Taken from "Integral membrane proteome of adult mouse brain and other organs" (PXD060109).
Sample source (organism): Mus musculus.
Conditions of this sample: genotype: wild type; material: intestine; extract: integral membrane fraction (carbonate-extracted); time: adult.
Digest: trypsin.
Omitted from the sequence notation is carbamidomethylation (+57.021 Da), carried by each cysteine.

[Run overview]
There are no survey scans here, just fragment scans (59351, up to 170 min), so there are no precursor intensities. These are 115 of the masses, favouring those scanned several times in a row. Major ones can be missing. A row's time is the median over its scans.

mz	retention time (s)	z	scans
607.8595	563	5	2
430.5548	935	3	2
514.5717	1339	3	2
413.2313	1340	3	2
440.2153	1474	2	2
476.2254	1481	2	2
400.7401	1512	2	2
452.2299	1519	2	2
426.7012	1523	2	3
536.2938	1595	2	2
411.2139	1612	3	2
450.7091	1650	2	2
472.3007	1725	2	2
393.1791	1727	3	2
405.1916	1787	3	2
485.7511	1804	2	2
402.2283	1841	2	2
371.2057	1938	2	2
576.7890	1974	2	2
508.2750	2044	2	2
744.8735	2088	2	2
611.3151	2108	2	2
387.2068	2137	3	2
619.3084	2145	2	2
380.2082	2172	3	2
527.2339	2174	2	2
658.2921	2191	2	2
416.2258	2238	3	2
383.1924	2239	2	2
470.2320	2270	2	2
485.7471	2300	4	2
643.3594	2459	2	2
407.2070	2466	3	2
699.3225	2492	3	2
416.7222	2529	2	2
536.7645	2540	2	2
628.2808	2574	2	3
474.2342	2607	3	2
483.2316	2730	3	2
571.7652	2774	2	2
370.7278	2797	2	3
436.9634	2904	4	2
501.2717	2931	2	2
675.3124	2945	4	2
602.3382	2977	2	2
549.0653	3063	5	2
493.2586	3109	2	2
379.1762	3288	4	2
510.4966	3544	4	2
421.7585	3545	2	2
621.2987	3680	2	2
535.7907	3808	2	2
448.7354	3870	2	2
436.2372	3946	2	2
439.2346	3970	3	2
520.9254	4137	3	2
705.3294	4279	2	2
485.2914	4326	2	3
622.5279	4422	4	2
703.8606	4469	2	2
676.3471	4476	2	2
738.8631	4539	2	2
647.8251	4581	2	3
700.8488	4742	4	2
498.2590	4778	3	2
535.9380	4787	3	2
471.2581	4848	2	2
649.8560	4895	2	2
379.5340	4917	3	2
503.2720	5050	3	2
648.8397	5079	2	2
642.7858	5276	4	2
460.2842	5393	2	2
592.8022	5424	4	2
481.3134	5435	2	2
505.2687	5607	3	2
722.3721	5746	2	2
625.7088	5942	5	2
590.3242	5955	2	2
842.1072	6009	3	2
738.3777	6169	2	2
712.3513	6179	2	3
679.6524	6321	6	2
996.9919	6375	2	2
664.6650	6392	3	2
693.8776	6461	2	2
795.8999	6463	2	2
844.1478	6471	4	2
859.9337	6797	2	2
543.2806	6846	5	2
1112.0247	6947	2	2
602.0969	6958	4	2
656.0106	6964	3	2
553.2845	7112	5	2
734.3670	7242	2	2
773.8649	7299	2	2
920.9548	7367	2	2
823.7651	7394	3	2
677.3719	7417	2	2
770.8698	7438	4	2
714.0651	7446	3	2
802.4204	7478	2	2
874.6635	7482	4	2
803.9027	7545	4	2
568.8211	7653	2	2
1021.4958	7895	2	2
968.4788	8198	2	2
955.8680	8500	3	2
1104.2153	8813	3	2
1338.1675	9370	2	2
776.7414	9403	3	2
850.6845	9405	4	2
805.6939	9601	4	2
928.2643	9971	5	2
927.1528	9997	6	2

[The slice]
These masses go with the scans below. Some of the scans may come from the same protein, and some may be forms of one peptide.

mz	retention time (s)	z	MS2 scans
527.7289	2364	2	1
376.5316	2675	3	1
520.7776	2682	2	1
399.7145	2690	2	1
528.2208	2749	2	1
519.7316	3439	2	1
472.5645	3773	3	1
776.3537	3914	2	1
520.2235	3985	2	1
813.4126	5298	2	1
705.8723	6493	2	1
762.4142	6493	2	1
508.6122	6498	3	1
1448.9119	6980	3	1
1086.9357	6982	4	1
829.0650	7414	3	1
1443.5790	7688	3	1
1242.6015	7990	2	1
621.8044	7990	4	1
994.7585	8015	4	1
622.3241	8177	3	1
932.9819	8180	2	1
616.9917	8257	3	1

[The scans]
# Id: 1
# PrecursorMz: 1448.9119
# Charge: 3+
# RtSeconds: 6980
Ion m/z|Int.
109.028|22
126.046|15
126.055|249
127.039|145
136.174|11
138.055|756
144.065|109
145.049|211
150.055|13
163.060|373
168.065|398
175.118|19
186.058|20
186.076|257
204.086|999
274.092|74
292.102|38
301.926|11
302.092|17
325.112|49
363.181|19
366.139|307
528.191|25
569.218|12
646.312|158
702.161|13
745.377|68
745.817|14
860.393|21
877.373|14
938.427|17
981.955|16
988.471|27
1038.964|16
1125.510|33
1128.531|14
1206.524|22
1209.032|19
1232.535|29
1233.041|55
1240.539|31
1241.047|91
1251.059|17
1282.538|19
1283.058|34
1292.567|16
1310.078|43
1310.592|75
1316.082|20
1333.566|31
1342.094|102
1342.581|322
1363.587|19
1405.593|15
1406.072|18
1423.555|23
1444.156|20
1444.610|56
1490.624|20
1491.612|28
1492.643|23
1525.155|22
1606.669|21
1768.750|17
Best hit: ASDMNSSALISM[+15.9949]MHQDVPWGMR, glycosylated (about 1865 Da of glycan, composition uncertain) 90%
Peak labels:
175.118 y(1)
363.181 y(3)
646.312 y(5)
745.377 y(6)
860.393 y(7)
988.471 y(8)
1125.510 y(9)
1490.624 y(12)
745.817 y(12)++
877.373 b(9)
1492.643 b(14)
1206.524 b(12)-H2O
138.055 HexNAc fragment oxonium
144.065 HexNAc fragment oxonium
168.065 HexNAc-2H2O oxonium
186.076 HexNAc-H2O oxonium
204.086 HexNAc oxonium
366.139 HexHexNAc oxonium
528.191 Hex2HexNAc oxonium
1240.539 Y0++
1342.094 Y1++

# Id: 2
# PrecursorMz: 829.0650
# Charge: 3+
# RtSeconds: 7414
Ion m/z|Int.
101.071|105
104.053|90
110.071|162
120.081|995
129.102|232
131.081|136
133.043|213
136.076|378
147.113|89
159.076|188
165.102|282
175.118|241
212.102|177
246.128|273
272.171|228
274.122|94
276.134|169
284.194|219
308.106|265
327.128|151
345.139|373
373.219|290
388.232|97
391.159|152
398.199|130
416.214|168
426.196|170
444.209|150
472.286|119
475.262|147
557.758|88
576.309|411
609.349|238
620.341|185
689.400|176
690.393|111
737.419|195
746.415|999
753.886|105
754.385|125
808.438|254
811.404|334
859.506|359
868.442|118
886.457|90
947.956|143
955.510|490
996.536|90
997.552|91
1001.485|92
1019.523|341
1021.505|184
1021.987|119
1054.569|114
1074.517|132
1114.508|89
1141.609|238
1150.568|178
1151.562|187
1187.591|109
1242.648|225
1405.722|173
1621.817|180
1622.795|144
Best hit: GTADVFCIN[+0.9840]TYTSVFAQHVTPR 98%
Peak labels:
175.118 y(1)
272.171 y(2)
373.219 y(3)
472.286 y(4)
609.349 y(5)
808.438 y(7)
955.510 y(8)
1054.569 y(9)
1141.609 y(10)
1242.648 y(11)
1405.722 y(12)
753.886 y(13)++
1621.817 y(14)
811.404 y(14)++
947.956 y(16)++
1021.505 y(17)++
159.076 b(2)
345.139 b(4)
444.209 b(5)
212.102 b(3)-H2O
327.128 b(4)-H2O
426.196 b(5)-H2O
131.081 a(2)
416.214 a(5)
246.128 internal-CI-CO
274.122 internal-CI
308.106 internal-FC
101.071 Q immonium
110.071 H immonium
120.081 F immonium
133.043 C(cam) immonium
136.076 Y immonium
754.385 y(13)++ 13C

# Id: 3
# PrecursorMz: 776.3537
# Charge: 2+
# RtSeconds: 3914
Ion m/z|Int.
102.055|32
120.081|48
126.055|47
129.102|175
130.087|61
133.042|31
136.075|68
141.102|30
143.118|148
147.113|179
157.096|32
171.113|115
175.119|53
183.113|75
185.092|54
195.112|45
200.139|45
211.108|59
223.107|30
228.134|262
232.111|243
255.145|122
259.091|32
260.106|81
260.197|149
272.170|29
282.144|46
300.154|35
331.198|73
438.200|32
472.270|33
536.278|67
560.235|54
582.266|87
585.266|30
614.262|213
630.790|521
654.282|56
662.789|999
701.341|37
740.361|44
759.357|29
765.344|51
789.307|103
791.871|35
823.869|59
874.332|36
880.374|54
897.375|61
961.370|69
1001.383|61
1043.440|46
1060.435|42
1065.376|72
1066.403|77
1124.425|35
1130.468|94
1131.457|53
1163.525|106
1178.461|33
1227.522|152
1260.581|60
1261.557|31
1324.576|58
Best hit: LNPPSYDNDM[+15.9949]ELK 99%
Peak labels:
147.113 y(1)
260.197 y(2)
536.278 y(4)
765.344 y(6)
880.374 y(7)
1043.440 y(8)
1130.468 y(9)
1227.522 y(10)
614.262 y(10)++
1324.576 y(11)
662.789 y(11)++
228.134 b(2)
129.102 y(1)-H2O
130.087 y(1)-NH3
1163.525 y(10)-CH4SO
582.266 y(10)-CH4SO++
1260.581 y(11)-CH4SO
630.790 y(11)-CH4SO++
654.282 y(11)-NH3++
211.108 b(2)-NH3
200.139 a(2)
157.096 internal-PS-CO
185.092 internal-PS
195.112 internal-PP
282.144 internal-PPS
560.235 internal-PPSYD
102.055 E immonium
136.075 Y immonium

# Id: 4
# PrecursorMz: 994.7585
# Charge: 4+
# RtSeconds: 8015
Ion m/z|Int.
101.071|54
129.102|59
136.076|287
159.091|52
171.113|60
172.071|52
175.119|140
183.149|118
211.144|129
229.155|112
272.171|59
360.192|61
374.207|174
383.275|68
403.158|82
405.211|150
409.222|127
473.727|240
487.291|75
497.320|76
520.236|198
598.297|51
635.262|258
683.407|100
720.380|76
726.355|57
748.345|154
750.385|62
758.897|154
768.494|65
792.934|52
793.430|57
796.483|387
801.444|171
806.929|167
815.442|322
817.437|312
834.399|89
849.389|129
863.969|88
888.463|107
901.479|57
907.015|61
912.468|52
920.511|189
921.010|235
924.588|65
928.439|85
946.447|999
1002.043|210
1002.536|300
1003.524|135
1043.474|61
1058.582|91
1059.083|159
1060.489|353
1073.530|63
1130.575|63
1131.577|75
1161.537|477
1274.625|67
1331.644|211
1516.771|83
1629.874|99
Best hit: RLLNWIKEEYGNIPIYITENGQGLTNPTLDDTER 99%
Peak labels:
175.119 y(1)
405.211 y(3)
520.236 y(4)
635.262 y(5)
748.345 y(6)
849.389 y(7)
946.447 y(8)
473.727 y(8)++
1060.489 y(9)
1161.537 y(10)
1274.625 y(11)
1331.644 y(12)
383.275 b(3)
497.320 b(4)
683.407 b(5)
796.483 b(6)
924.588 b(7)
758.897 b(12)++
1629.874 b(13)
815.442 b(13)++
863.969 b(14)++
920.511 b(15)++
1002.043 b(16)++
1058.582 b(17)++
901.479 b(23)+++
928.439 y(8)-H2O
1043.474 y(9)-NH3
750.385 b(12)-NH3++
806.929 b(13)-NH3++
171.113 internal-GL
172.071 internal-GN
183.149 internal-IP-CO
211.144 internal-IP
374.207 internal-PIY
487.291 internal-IPIY
101.071 Q immonium
136.076 Y immonium
159.091 W immonium
921.010 b(15)++ 13C
1002.536 b(16)++ 13C
1059.083 b(17)++ 13C
Another precursor seems to contribute: VDHFVQWGVDNYNYLQNAPPGFFPR [z=3] - y(2) 272.171, b(5) 598.297, y(6) 720.380, b(6) 726.355, y(7) 817.437, y(10) 1130.575

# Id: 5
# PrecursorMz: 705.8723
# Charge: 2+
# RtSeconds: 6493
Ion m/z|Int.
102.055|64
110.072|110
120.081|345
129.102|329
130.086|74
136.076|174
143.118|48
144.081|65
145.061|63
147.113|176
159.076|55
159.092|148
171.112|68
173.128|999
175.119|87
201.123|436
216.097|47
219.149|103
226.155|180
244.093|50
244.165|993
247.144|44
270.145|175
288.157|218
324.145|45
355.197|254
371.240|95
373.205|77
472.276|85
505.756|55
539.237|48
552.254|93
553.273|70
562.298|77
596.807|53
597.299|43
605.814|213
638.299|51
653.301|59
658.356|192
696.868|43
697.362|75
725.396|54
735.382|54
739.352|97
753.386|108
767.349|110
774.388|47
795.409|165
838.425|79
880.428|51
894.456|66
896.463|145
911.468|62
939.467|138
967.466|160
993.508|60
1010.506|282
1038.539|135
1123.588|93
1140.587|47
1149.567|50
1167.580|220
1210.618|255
Best hit: SLSLNTHWVEPK 99%
Peak labels:
147.113 y(1)
244.165 y(2)
373.205 y(3)
472.276 y(4)
658.356 y(5)
795.409 y(6)
896.463 y(7)
1010.506 y(8)
505.756 y(8)++
1123.588 y(9)
562.298 y(9)++
1210.618 y(10)
605.814 y(10)++
201.123 b(2)
288.157 b(3)
753.386 b(7)
939.467 b(8)
1038.539 b(9)
1167.580 b(10)
129.102 y(1)-H2O
130.086 y(1)-NH3
226.155 y(2)-H2O
355.197 y(3)-H2O
596.807 y(10)-H2O++
597.299 y(10)-NH3++
270.145 b(3)-H2O
735.382 b(7)-H2O
1149.567 b(10)-H2O
173.128 a(2)
725.396 a(7)
911.468 a(8)
696.868 precursor-H2O++
697.362 precursor-NH3++
216.097 internal-NT
324.145 internal-HW
539.237 internal-NTHW
552.254 internal-HWVE
102.055 E immonium
110.072 H immonium
159.092 W immonium

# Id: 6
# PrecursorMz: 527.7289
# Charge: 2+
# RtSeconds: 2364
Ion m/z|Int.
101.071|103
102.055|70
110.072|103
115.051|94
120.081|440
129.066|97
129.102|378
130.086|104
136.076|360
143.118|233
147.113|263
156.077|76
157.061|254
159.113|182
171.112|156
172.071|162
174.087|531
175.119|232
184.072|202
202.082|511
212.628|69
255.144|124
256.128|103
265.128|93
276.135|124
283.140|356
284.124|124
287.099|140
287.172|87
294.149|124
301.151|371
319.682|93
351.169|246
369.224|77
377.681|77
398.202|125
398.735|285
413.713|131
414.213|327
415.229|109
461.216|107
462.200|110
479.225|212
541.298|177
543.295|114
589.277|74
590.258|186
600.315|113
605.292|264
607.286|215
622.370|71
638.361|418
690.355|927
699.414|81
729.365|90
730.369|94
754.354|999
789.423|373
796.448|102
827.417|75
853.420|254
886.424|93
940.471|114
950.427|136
Best hit: NGDYPDVM[+15.9949]K 90%
Peak labels:
147.113 y(1)
294.149 y(2)
605.292 y(5)
172.071 b(2)
287.099 b(3)
129.102 y(1)-H2O
130.086 y(1)-NH3
276.135 y(2)-H2O
541.298 y(5)-CH4SO
462.200 y(8)-NH3++
136.076 Y immonium
Another precursor seems to contribute: NSVFQQGM[+15.9949]K [z=2] - b(2) 202.082, b(3) 301.151, y(3) 351.169, y(4) 479.225, y(5) 607.286, y(6) 754.354, y(7) 853.420

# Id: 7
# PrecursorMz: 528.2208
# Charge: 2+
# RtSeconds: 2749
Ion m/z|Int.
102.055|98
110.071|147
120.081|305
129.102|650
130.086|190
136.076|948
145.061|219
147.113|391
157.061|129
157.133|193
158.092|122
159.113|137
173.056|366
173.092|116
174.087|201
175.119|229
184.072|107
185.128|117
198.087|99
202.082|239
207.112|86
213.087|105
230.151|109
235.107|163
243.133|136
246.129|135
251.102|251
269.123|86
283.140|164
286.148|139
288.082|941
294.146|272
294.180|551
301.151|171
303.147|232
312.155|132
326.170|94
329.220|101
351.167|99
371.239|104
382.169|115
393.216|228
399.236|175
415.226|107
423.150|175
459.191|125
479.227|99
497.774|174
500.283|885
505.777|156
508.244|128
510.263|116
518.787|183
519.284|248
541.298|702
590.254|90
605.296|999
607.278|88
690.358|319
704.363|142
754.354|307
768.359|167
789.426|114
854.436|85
Against scan 6, the neutral mass is about 0.98 Da heavier. The peaks in common include that scan's y(1), y(2) and y(5). Shifted by that mass: scan 6's b(2) to 173.056, b(3) to 288.082.
Best hit: N[+0.9840]GDYPDVM[+15.9949]K 98%
Peak labels:
147.113 y(1)
294.146 y(2)
393.216 y(3)
508.244 y(4)
605.296 y(5)
768.359 y(6)
173.056 b(2)
288.082 b(3)
129.102 y(1)-H2O
130.086 y(1)-NH3
230.151 y(2)-CH4SO
329.220 y(3)-CH4SO
541.298 y(5)-CH4SO
704.363 y(6)-CH4SO
145.061 a(2)
312.155 internal-PDV
459.191 internal-PDVM[+15.9949]
136.076 Y immonium

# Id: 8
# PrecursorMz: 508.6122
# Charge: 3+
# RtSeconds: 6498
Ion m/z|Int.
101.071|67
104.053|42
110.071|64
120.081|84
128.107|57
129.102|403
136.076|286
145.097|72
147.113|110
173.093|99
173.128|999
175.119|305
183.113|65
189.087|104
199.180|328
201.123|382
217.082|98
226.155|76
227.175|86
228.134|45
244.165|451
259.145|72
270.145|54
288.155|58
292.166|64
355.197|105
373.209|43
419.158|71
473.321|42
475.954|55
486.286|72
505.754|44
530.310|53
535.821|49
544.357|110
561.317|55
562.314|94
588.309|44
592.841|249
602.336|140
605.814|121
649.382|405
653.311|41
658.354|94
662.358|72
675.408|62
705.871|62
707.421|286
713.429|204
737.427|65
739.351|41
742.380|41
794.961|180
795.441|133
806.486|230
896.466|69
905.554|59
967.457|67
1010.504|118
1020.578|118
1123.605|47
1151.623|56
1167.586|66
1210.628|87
Compared with scan 5, the neutral mass is about 113.08 Da heavier. The peaks in common include that scan's y(2), y(3), y(5), y(7), y(8), y(8)++, y(10) and y(10)++. Shifted by that mass: scan 5's b(9) to 1151.623 (b(10) here).
Best hit: ISLSLNTHWVEPK 99%
Peak labels:
147.113 y(1)
244.165 y(2)
373.209 y(3)
658.354 y(5)
896.466 y(7)
1010.504 y(8)
505.754 y(8)++
1210.628 y(10)
605.814 y(10)++
662.358 y(11)++
705.871 y(12)++
201.123 b(2)
1151.623 b(10)
129.102 y(1)-H2O
226.155 y(2)-H2O
355.197 y(3)-H2O
183.113 b(2)-H2O
173.128 a(2)
270.145 internal-SLS-H2O
288.155 internal-SLS
110.071 H immonium

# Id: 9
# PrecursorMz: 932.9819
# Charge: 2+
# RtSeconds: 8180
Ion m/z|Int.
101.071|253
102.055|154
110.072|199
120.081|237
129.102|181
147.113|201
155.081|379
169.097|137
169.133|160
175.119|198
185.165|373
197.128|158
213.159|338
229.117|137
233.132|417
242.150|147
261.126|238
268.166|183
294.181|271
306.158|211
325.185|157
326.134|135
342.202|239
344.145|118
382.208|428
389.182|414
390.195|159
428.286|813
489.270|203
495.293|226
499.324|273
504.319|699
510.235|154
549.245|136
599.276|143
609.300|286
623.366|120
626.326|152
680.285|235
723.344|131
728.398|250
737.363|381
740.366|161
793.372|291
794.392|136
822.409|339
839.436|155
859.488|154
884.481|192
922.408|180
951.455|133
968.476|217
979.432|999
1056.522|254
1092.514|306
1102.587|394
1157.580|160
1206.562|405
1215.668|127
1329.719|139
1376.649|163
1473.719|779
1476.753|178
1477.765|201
Best hit: M[+15.9949]LQFNLGWFAHPIFK 99%
Peak labels:
147.113 y(1)
294.181 y(2)
504.319 y(4)
859.488 y(7)
1102.587 y(9)
1215.668 y(10)
1329.719 y(11)
261.126 b(2)
389.182 b(3)
129.102 y(1)-H2O
197.128 b(2)-CH4SO
325.185 b(3)-CH4SO
1206.562 b(10)-H2O
233.132 a(2)
306.158 internal-AHP
101.071 Q immonium
110.072 H immonium
120.081 F immonium

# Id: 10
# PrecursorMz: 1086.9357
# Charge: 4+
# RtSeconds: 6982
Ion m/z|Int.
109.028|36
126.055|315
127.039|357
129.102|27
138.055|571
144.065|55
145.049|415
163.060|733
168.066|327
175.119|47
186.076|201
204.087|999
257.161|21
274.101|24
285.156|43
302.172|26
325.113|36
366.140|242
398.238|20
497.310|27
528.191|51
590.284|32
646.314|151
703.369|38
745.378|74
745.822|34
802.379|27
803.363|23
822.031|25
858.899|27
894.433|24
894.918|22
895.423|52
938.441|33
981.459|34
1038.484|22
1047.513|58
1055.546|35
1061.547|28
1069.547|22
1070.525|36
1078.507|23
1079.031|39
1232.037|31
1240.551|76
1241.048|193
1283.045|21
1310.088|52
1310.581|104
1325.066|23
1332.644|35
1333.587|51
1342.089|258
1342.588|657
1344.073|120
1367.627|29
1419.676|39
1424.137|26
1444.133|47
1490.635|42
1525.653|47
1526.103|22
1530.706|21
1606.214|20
Best hit: ASDMN[+1864.6342]SSALISMM[+15.9949]HQDVPWGMR 90%
Peak labels:
175.119 y(1)
646.314 y(5)
745.378 y(6)
1490.635 y(12)
745.822 y(12)++
858.899 y(14)++
894.433 y(15)++
981.459 y(17)++
1038.484 y(18)++
274.101 b(3)
138.055 HexNAc fragment oxonium
144.065 HexNAc fragment oxonium
168.066 HexNAc-2H2O oxonium
186.076 HexNAc-H2O oxonium
204.087 HexNAc oxonium
366.140 HexHexNAc oxonium
528.191 Hex2HexNAc oxonium
1240.551 Y0++
1342.089 Y1++
1241.048 Y0++ 13C
1342.588 Y1++ 13C

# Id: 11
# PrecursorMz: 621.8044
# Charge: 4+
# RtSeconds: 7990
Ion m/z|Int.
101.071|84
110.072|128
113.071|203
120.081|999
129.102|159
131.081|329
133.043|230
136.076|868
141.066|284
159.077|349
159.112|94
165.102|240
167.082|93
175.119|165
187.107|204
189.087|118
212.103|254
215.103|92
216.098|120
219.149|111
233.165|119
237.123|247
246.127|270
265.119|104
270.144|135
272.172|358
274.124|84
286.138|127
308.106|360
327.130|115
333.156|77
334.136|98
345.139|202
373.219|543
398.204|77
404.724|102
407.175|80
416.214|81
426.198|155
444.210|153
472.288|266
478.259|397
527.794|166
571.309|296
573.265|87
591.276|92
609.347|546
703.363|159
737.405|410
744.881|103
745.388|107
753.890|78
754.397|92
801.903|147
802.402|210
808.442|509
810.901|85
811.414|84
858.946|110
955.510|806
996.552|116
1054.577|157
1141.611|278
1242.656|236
Against scan 2, this peptide measures about 0.98 Da lighter. The peaks in common include scan 2's y(4), y(5), y(7), y(8), y(9), y(10), y(11) and y(13)++.
Best hit: GTADVFCINTYTSVFAQHVTPR 99%
Peak labels:
175.119 y(1)
272.172 y(2)
373.219 y(3)
472.288 y(4)
609.347 y(5)
737.405 y(6)
808.442 y(7)
404.724 y(7)++
955.510 y(8)
478.259 y(8)++
1054.577 y(9)
527.794 y(9)++
1141.611 y(10)
571.309 y(10)++
1242.656 y(11)
703.363 y(12)++
753.890 y(13)++
159.077 b(2)
345.139 b(4)
444.210 b(5)
591.276 b(6)
744.881 y(13)-H2O++
801.903 y(14)-H2O++
802.402 y(14)-NH3++
858.946 y(15)-NH3++
141.066 b(2)-H2O
212.103 b(3)-H2O
327.130 b(4)-H2O
426.198 b(5)-H2O
573.265 b(6)-H2O
131.081 a(2)
416.214 a(5)
159.112 internal-SV-CO
187.107 internal-SV
189.087 internal-TS
215.103 internal-DV
216.098 internal-NT
237.123 internal-TY-CO
246.127 internal-CI-CO
265.119 internal-TY
274.124 internal-CI
286.138 internal-ADV
308.106 internal-FC
407.175 internal-VFC
101.071 Q immonium
110.072 H immonium
120.081 F immonium
133.043 C(cam) immonium
136.076 Y immonium
745.388 y(13)-H2O++ 13C
754.397 y(13)++ 13C

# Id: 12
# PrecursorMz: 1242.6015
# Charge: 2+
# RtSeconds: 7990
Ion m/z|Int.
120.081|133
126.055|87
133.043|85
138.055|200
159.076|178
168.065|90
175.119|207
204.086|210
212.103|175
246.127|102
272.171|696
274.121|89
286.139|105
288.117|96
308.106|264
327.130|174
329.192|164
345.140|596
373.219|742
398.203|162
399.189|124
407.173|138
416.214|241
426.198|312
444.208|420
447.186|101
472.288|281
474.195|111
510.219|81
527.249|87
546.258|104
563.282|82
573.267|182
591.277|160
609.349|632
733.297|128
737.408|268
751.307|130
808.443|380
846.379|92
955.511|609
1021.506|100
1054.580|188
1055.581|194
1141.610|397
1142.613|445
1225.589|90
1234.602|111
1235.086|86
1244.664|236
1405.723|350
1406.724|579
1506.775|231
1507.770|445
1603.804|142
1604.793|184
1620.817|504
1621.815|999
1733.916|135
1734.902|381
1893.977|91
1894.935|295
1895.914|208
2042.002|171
The same neutral mass as scan 11, at another charge and at about the same time. The peaks in common include that scan's y(3), y(4), y(5), y(6), y(7), y(8), y(9) and y(10).
Best hit: GTADVFCINTYTSVFAQHVTPR 99%
Peak labels:
175.119 y(1)
272.171 y(2)
373.219 y(3)
472.288 y(4)
609.349 y(5)
737.408 y(6)
808.443 y(7)
955.511 y(8)
1054.580 y(9)
1141.610 y(10)
1405.723 y(12)
1506.775 y(13)
1620.817 y(14)
159.076 b(2)
345.140 b(4)
444.208 b(5)
591.277 b(6)
751.307 b(7)
212.103 b(3)-H2O
327.130 b(4)-H2O
426.198 b(5)-H2O
573.267 b(6)-H2O
733.297 b(7)-H2O
846.379 b(8)-H2O
416.214 a(5)
563.282 a(6)
246.127 internal-CI-CO
274.121 internal-CI
286.139 internal-ADV
288.117 internal-TAD
308.106 internal-FC
407.173 internal-VFC
120.081 F immonium
133.043 C(cam) immonium
1055.581 y(9) 13C
1142.613 y(10) 13C
1406.724 y(12) 13C

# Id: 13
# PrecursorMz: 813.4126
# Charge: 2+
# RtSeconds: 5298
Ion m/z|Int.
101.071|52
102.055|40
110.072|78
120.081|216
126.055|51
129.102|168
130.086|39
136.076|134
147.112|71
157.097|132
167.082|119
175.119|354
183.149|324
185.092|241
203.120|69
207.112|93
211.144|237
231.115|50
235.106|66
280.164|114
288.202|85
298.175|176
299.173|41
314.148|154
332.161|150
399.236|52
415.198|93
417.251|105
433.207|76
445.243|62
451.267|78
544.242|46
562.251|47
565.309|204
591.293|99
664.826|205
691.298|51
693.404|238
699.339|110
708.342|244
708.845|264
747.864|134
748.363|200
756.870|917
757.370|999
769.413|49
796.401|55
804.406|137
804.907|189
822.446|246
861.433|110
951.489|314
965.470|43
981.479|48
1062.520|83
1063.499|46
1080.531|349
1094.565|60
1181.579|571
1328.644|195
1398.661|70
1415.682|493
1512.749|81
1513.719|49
Best hit: LPSFTEEEKNYIR 99%
Peak labels:
175.119 y(1)
288.202 y(2)
451.267 y(3)
565.309 y(4)
693.404 y(5)
822.446 y(6)
951.489 y(7)
1080.531 y(8)
1181.579 y(9)
591.293 y(9)++
1328.644 y(10)
664.826 y(10)++
1415.682 y(11)
708.342 y(11)++
756.870 y(12)++
211.144 b(2)
298.175 b(3)
445.243 b(4)
1062.520 y(8)-H2O
1063.499 y(8)-NH3
1398.661 y(11)-NH3
699.339 y(11)-H2O++
747.864 y(12)-H2O++
748.363 y(12)-NH3++
280.164 b(3)-H2O
183.149 a(2)
417.251 a(4)
804.406 precursor-H2O++
157.097 internal-PS-CO
167.082 internal-PS-H2O
185.092 internal-PS
207.112 internal-SF-CO
235.106 internal-SF
314.148 internal-PSF-H2O
332.161 internal-PSF
433.207 internal-PSFT
562.251 internal-PSFTE
691.298 internal-PSFTEE
102.055 E immonium
120.081 F immonium
136.076 Y immonium
708.845 y(11)++ 13C
757.370 y(12)++ 13C
804.907 precursor-H2O++ 13C

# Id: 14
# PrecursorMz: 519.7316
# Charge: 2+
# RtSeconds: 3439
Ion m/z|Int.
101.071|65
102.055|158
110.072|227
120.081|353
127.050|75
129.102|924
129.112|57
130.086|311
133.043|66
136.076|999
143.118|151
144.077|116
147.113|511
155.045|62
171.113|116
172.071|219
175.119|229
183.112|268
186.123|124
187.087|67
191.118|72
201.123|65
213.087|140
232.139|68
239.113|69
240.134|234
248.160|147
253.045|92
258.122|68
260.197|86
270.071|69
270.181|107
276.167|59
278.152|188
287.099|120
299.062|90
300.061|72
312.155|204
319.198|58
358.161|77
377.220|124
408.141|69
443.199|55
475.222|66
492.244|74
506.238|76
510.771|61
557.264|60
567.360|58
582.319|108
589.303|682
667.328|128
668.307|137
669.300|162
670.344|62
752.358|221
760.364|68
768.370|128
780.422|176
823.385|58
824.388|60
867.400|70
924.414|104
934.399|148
Against scan 6, this peptide measures about 15.99 Da lighter. Shared peaks include that scan's b(2), b(3) and y(1). Moved by the same mass: scan 6's y(2) to 278.152, y(5) to 589.303.
Best hit: NGDYPDVMK 99%
Peak labels:
147.113 y(1)
278.152 y(2)
377.220 y(3)
492.244 y(4)
589.303 y(5)
752.358 y(6)
867.400 y(7)
924.414 y(8)
172.071 b(2)
287.099 b(3)
129.102 y(1)-H2O
130.086 y(1)-NH3
475.222 y(4)-NH3
155.045 b(2)-NH3
270.071 b(3)-NH3
144.077 a(2)
312.155 internal-PDV
136.076 Y immonium

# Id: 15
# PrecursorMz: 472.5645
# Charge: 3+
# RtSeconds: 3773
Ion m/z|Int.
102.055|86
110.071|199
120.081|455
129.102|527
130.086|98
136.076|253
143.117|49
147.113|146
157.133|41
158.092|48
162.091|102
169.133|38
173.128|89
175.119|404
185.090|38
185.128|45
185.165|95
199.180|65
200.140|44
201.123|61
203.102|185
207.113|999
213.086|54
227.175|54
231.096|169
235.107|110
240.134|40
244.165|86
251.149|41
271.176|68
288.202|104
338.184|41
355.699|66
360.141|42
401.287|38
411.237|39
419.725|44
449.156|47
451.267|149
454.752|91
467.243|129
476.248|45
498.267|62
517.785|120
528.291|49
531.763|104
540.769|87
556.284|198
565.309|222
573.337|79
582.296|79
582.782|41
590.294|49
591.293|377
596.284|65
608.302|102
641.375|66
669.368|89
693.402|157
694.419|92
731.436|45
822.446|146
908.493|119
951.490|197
Against scan 13, this peptide measures about 210.14 Da lighter. Shared peaks include that scan's y(1), y(2), y(3), y(4), y(5), y(6), y(7) and y(9)++. Shifted by that mass: that scan's b(4) to 235.107 (b(2) here).
Best hit: SFTEEEKNYIR 99%
Peak labels:
175.119 y(1)
288.202 y(2)
451.267 y(3)
565.309 y(4)
693.402 y(5)
822.446 y(6)
951.490 y(7)
476.248 y(7)++
540.769 y(8)++
591.293 y(9)++
235.107 b(2)
158.092 y(1)-NH3
271.176 y(2)-NH3
467.243 y(7)-H2O++
531.763 y(8)-H2O++
582.782 y(9)-NH3++
207.113 a(2)
203.102 internal-TE-CO
213.086 internal-TE-H2O
231.096 internal-TE
360.141 internal-TEE
102.055 E immonium
120.081 F immonium
136.076 Y immonium

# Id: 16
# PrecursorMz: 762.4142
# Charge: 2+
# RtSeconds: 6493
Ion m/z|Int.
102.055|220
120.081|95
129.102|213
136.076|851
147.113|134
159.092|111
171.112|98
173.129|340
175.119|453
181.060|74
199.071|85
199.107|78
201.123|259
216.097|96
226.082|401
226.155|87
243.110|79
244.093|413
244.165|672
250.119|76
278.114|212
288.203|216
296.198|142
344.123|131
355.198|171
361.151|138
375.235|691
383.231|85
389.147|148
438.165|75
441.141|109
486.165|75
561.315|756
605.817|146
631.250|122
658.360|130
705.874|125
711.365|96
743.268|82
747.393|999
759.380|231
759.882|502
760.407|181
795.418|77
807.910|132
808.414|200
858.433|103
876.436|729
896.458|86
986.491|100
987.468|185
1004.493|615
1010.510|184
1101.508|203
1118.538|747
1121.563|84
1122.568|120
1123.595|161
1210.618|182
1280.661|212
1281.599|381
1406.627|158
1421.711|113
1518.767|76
Same neutral mass as scan 8, at another charge and at about the same time. Recurring here: that scan's y(1), y(2), y(5), y(7), y(8), y(10), y(10)++ and y(12)++.
Best hit: ISLSLNTHWVEPK 99%
Peak labels:
147.113 y(1)
244.165 y(2)
658.360 y(5)
795.418 y(6)
896.458 y(7)
1010.510 y(8)
1123.595 y(9)
1210.618 y(10)
605.817 y(10)++
705.874 y(12)++
201.123 b(2)
1280.661 b(11)
129.102 y(1)-H2O
226.155 y(2)-H2O
355.198 y(3)-H2O
296.198 b(3)-H2O
383.231 b(4)-H2O
173.129 a(2)
102.055 E immonium
159.092 W immonium

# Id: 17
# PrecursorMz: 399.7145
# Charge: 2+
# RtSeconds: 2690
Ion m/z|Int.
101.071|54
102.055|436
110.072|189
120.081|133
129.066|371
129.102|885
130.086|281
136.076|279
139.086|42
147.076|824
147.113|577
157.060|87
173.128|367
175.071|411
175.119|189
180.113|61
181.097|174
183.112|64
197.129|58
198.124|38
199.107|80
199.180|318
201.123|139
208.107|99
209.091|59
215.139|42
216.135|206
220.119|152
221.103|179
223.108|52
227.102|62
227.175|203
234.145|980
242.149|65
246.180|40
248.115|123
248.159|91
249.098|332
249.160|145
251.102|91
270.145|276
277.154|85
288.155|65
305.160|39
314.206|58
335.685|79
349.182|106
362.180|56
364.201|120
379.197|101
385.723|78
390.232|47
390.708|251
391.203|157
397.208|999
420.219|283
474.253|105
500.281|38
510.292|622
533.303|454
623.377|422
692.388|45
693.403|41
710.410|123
Best hit: QHLASSR 90%
Peak labels:
175.119 y(1)
349.182 y(3)
420.219 y(4)
533.303 y(5)
335.685 y(6)++
248.115 b(2)-H2O
249.098 b(2)-NH3
362.180 b(3)-NH3
101.071 a(1)
390.708 precursor-H2O++
391.203 precursor-NH3++
110.072 H immonium

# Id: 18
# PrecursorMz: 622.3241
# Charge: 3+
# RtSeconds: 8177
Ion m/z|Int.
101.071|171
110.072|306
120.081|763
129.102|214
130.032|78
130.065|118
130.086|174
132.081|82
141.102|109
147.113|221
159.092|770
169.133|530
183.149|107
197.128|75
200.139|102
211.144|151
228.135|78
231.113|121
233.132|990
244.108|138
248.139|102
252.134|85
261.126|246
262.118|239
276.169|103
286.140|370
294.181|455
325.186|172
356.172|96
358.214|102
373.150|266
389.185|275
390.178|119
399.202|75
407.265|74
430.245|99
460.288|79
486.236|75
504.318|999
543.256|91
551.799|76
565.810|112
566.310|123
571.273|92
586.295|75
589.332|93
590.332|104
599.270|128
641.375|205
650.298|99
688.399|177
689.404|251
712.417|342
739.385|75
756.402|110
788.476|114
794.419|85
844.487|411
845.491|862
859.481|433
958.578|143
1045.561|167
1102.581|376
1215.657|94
Same neutral mass as scan 9, at another charge and at about the same time. The peaks in common include that scan's b(2), b(3), y(1), y(2), y(4), y(7), y(9) and y(10).
Best hit: M[+15.9949]LQFNLGWFAHPIFK 99%
Peak labels:
147.113 y(1)
294.181 y(2)
407.265 y(3)
504.318 y(4)
641.375 y(5)
712.417 y(6)
859.481 y(7)
430.245 y(7)++
1045.561 y(8)
1102.581 y(9)
551.799 y(9)++
1215.657 y(10)
261.126 b(2)
389.185 b(3)
650.298 b(5)
129.102 y(1)-H2O
130.086 y(1)-NH3
197.128 b(2)-CH4SO
325.186 b(3)-CH4SO
586.295 b(5)-CH4SO
756.402 b(7)-CH4SO
233.132 a(2)
183.149 internal-PI-CO
200.139 internal-NL-CO
211.144 internal-PI
228.135 internal-NL
244.108 internal-GW
262.118 internal-FN
356.172 internal-FAH
358.214 internal-PIF
390.178 internal-QFN
101.071 Q immonium
110.072 H immonium
120.081 F immonium
159.092 W immonium
Another precursor seems to contribute: GDLIGVVEALTR [z=2] - y(2) 276.169, b(3) 286.140, y(4) 460.288, y(5) 589.332, y(6) 688.399, y(8) 844.487

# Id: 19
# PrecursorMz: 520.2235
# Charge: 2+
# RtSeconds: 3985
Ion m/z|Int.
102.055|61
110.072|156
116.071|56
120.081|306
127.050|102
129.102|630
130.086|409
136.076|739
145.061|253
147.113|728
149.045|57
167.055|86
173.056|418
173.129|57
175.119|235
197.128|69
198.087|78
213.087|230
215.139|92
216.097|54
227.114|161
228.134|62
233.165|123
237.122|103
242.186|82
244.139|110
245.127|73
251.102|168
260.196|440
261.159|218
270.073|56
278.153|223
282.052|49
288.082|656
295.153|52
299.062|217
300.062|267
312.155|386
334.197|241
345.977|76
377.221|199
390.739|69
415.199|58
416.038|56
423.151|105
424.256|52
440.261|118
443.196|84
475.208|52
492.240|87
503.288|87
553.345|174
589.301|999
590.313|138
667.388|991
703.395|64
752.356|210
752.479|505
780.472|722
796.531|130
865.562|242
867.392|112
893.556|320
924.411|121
Relative to scan 14, the neutral mass is about 0.98 Da heavier. Shared peaks include scan 14's y(1), y(2), y(3), y(5), y(6), y(7) and y(8). Moved by the same mass: that scan's b(2) to 173.056, b(3) to 288.082.
Best hit: N[+0.9840]GDYPDVMK 99%
Peak labels:
147.113 y(1)
278.153 y(2)
377.221 y(3)
589.301 y(5)
295.153 y(5)++
752.356 y(6)
867.392 y(7)
924.411 y(8)
173.056 b(2)
288.082 b(3)
129.102 y(1)-H2O
130.086 y(1)-NH3
270.073 b(3)-H2O
145.061 a(2)
312.155 internal-PDV
443.196 internal-PDVM
136.076 Y immonium

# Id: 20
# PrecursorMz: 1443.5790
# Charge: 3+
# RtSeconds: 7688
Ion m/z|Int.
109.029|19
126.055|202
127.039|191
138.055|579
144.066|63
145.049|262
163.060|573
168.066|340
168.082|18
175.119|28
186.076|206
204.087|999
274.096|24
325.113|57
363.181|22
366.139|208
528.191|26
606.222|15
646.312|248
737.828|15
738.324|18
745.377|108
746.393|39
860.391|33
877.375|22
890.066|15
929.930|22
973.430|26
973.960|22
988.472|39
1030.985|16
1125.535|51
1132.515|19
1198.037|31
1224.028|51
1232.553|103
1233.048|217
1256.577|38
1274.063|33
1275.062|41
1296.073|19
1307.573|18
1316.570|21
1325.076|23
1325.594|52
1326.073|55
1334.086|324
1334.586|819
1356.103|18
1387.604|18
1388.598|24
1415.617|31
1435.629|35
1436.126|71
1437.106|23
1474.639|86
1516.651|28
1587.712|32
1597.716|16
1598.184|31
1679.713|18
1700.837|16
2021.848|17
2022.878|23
Best hit: ASDMN[+1864.6342]SSALISMMHQDVPWGMR 90%
Peak labels:
175.119 y(1)
363.181 y(3)
646.312 y(5)
745.377 y(6)
988.472 y(8)
1125.535 y(9)
1256.577 y(10)
1387.604 y(11)
1474.639 y(12)
737.828 y(12)++
1587.712 y(13)
1700.837 y(14)
929.930 y(16)++
606.222 b(6)
877.375 b(9)
973.430 b(10)-NH3
138.055 HexNAc fragment oxonium
144.066 HexNAc fragment oxonium
168.066 HexNAc-2H2O oxonium
186.076 HexNAc-H2O oxonium
204.087 HexNAc oxonium
366.139 HexHexNAc oxonium
528.191 Hex2HexNAc oxonium
1232.553 Y0++
1334.086 Y1++
1435.629 Y2++
1516.651 Y3++
738.324 y(12)++ 13C
1233.048 Y0++ 13C
1334.586 Y1++ 13C
1388.598 y(11) 13C
1436.126 Y2++ 13C

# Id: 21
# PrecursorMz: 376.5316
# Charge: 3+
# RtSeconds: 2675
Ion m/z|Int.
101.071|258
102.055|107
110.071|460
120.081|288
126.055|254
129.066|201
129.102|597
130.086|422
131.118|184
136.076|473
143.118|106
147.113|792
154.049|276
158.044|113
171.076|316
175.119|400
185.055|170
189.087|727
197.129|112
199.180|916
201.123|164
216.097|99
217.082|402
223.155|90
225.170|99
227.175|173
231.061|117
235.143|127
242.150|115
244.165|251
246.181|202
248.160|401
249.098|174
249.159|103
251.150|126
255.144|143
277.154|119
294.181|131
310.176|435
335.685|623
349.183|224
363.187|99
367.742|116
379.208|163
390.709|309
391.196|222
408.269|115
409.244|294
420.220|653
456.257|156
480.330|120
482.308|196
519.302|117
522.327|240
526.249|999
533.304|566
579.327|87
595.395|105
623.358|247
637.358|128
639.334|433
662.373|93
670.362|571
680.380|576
Compared with scan 17, this peptide measures about 329.16 Da heavier. Recurring here: that scan's y(1), y(3), y(4), y(5) and y(6)++.
Best hit: SELQHLASSR 99%
Peak labels:
175.119 y(1)
349.183 y(3)
420.220 y(4)
533.304 y(5)
670.362 y(6)
335.685 y(6)++
456.257 y(8)++
217.082 b(2)
390.709 y(7)-H2O++
189.087 a(2)
379.208 internal-LQH
101.071 Q immonium
102.055 E immonium
110.071 H immonium

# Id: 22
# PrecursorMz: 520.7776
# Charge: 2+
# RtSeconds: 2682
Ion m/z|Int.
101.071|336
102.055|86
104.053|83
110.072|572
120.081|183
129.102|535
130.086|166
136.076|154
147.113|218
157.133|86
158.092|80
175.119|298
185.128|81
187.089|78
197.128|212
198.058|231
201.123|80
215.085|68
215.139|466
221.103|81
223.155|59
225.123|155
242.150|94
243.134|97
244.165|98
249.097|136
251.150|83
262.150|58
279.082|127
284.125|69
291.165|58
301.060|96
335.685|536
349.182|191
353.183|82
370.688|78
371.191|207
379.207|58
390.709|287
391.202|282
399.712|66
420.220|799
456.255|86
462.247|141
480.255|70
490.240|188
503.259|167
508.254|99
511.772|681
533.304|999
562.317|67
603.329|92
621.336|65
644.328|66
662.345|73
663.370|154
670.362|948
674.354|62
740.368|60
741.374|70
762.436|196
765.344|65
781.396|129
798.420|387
Relative to scan 21, this peptide measures about 87.03 Da lighter. The peaks in common include scan 21's y(1), y(3), y(4), y(5), y(6), y(6)++ and y(8)++.
Best hit: ELQHLASSR 99%
Peak labels:
175.119 y(1)
262.150 y(2)
349.182 y(3)
420.220 y(4)
533.304 y(5)
670.362 y(6)
335.685 y(6)++
798.420 y(7)
399.712 y(7)++
456.255 y(8)++
243.134 b(2)
371.191 b(3)
508.254 b(4)
621.336 b(5)
158.092 y(1)-NH3
781.396 y(7)-NH3
390.709 y(7)-H2O++
391.202 y(7)-NH3++
225.123 b(2)-H2O
353.183 b(3)-H2O
490.240 b(4)-H2O
603.329 b(5)-H2O
674.354 b(6)-H2O
102.055 a(1)
215.139 a(2)
480.255 a(4)
511.772 precursor-H2O++
157.133 internal-LA-CO
185.128 internal-LA
223.155 internal-HL-CO
242.150 internal-LQ
251.150 internal-HL
379.207 internal-LQH
101.071 Q immonium
110.072 H immonium

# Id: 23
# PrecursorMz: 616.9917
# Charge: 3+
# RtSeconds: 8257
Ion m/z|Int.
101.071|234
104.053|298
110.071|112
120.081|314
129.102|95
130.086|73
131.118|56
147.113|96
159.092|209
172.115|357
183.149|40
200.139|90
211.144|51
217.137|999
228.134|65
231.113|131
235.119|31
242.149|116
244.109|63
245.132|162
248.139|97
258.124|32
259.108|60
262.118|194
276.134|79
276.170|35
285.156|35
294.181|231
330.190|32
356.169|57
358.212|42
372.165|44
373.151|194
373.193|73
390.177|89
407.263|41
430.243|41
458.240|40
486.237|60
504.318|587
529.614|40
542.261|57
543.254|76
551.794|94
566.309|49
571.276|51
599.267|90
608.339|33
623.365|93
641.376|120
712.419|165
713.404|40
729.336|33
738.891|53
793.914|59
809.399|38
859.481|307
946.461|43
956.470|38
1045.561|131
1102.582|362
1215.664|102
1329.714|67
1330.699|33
Relative to scan 9, this peptide measures about 16.00 Da lighter. Shared peaks include that scan's y(1), y(2), y(4), y(7), y(9), y(10) and y(11). Moved by the same mass: that scan's b(2) to 245.132, b(3) to 373.193.
Best hit: MLQFNLGWFAHPIFK 99%
Peak labels:
147.113 y(1)
294.181 y(2)
407.263 y(3)
504.318 y(4)
641.376 y(5)
712.419 y(6)
859.481 y(7)
430.243 y(7)++
1045.561 y(8)
1102.582 y(9)
551.794 y(9)++
1215.664 y(10)
608.339 y(10)++
1329.714 y(11)
738.891 y(12)++
245.132 b(2)
373.193 b(3)
129.102 y(1)-H2O
130.086 y(1)-NH3
276.170 y(2)-H2O
217.137 a(2)
183.149 internal-PI-CO
200.139 internal-NL-CO
211.144 internal-PI
228.134 internal-NL
235.119 internal-HP
242.149 internal-LQ
244.109 internal-GW
248.139 internal-QF-CO
262.118 internal-FN
276.134 internal-QF
285.156 internal-NLG
356.169 internal-FAH
358.212 internal-PIF
390.177 internal-QFN
101.071 Q immonium
104.053 M immonium
110.071 H immonium
120.081 F immonium
159.092 W immonium

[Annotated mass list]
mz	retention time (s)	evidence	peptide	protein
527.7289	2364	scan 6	NGDYPDVM[+15.9949]K	Lct
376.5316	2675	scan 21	SELQHLASSR	Lct
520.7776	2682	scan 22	ELQHLASSR	Lct
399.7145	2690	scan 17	QHLASSR	Lct
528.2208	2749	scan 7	N[+0.9840]GDYPDVM[+15.9949]K	Lct
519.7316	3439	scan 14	NGDYPDVMK	Lct
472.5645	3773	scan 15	SFTEEEKNYIR	Lct
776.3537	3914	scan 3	LNPPSYDNDM[+15.9949]ELK	Lct
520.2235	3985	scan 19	N[+0.9840]GDYPDVMK	Lct
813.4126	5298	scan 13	LPSFTEEEKNYIR	Lct
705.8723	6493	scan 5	SLSLNTHWVEPK	Lct
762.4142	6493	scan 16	ISLSLNTHWVEPK	Lct
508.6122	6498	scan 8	ISLSLNTHWVEPK	Lct
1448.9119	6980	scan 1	ASDMNSSALISM[+15.9949]MHQDVPWGMR, glycosylated (about 1865 Da of glycan, composition uncertain)	Lct
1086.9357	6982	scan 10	ASDMN[+1864.6342]SSALISMM[+15.9949]HQDVPWGMR	Lct
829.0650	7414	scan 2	GTADVFCIN[+0.9840]TYTSVFAQHVTPR	Lct
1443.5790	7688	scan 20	ASDMN[+1864.6342]SSALISMMHQDVPWGMR	Lct
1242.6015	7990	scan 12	GTADVFCINTYTSVFAQHVTPR	Lct
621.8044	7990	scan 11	GTADVFCINTYTSVFAQHVTPR	Lct
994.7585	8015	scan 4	RLLNWIKEEYGNIPIYITENGQGLTNPTLDDTER	Lct
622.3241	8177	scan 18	M[+15.9949]LQFNLGWFAHPIFK	Lct
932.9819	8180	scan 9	M[+15.9949]LQFNLGWFAHPIFK	Lct
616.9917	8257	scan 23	MLQFNLGWFAHPIFK	Lct

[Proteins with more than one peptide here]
- Scans 1, 2, 3, 4, 5, 6, 7, 8, 9, 10, 11, 12, 13, 14, 15, 16, 17, 18, 19, 20, 21, 22 and 23: 13 peptides of Lactase/phlorizin hydrolase (Lct, F8VPT3). These scans cover residues 1123-1135, 1149-1172 and 1179-1292 of its 1931 residues.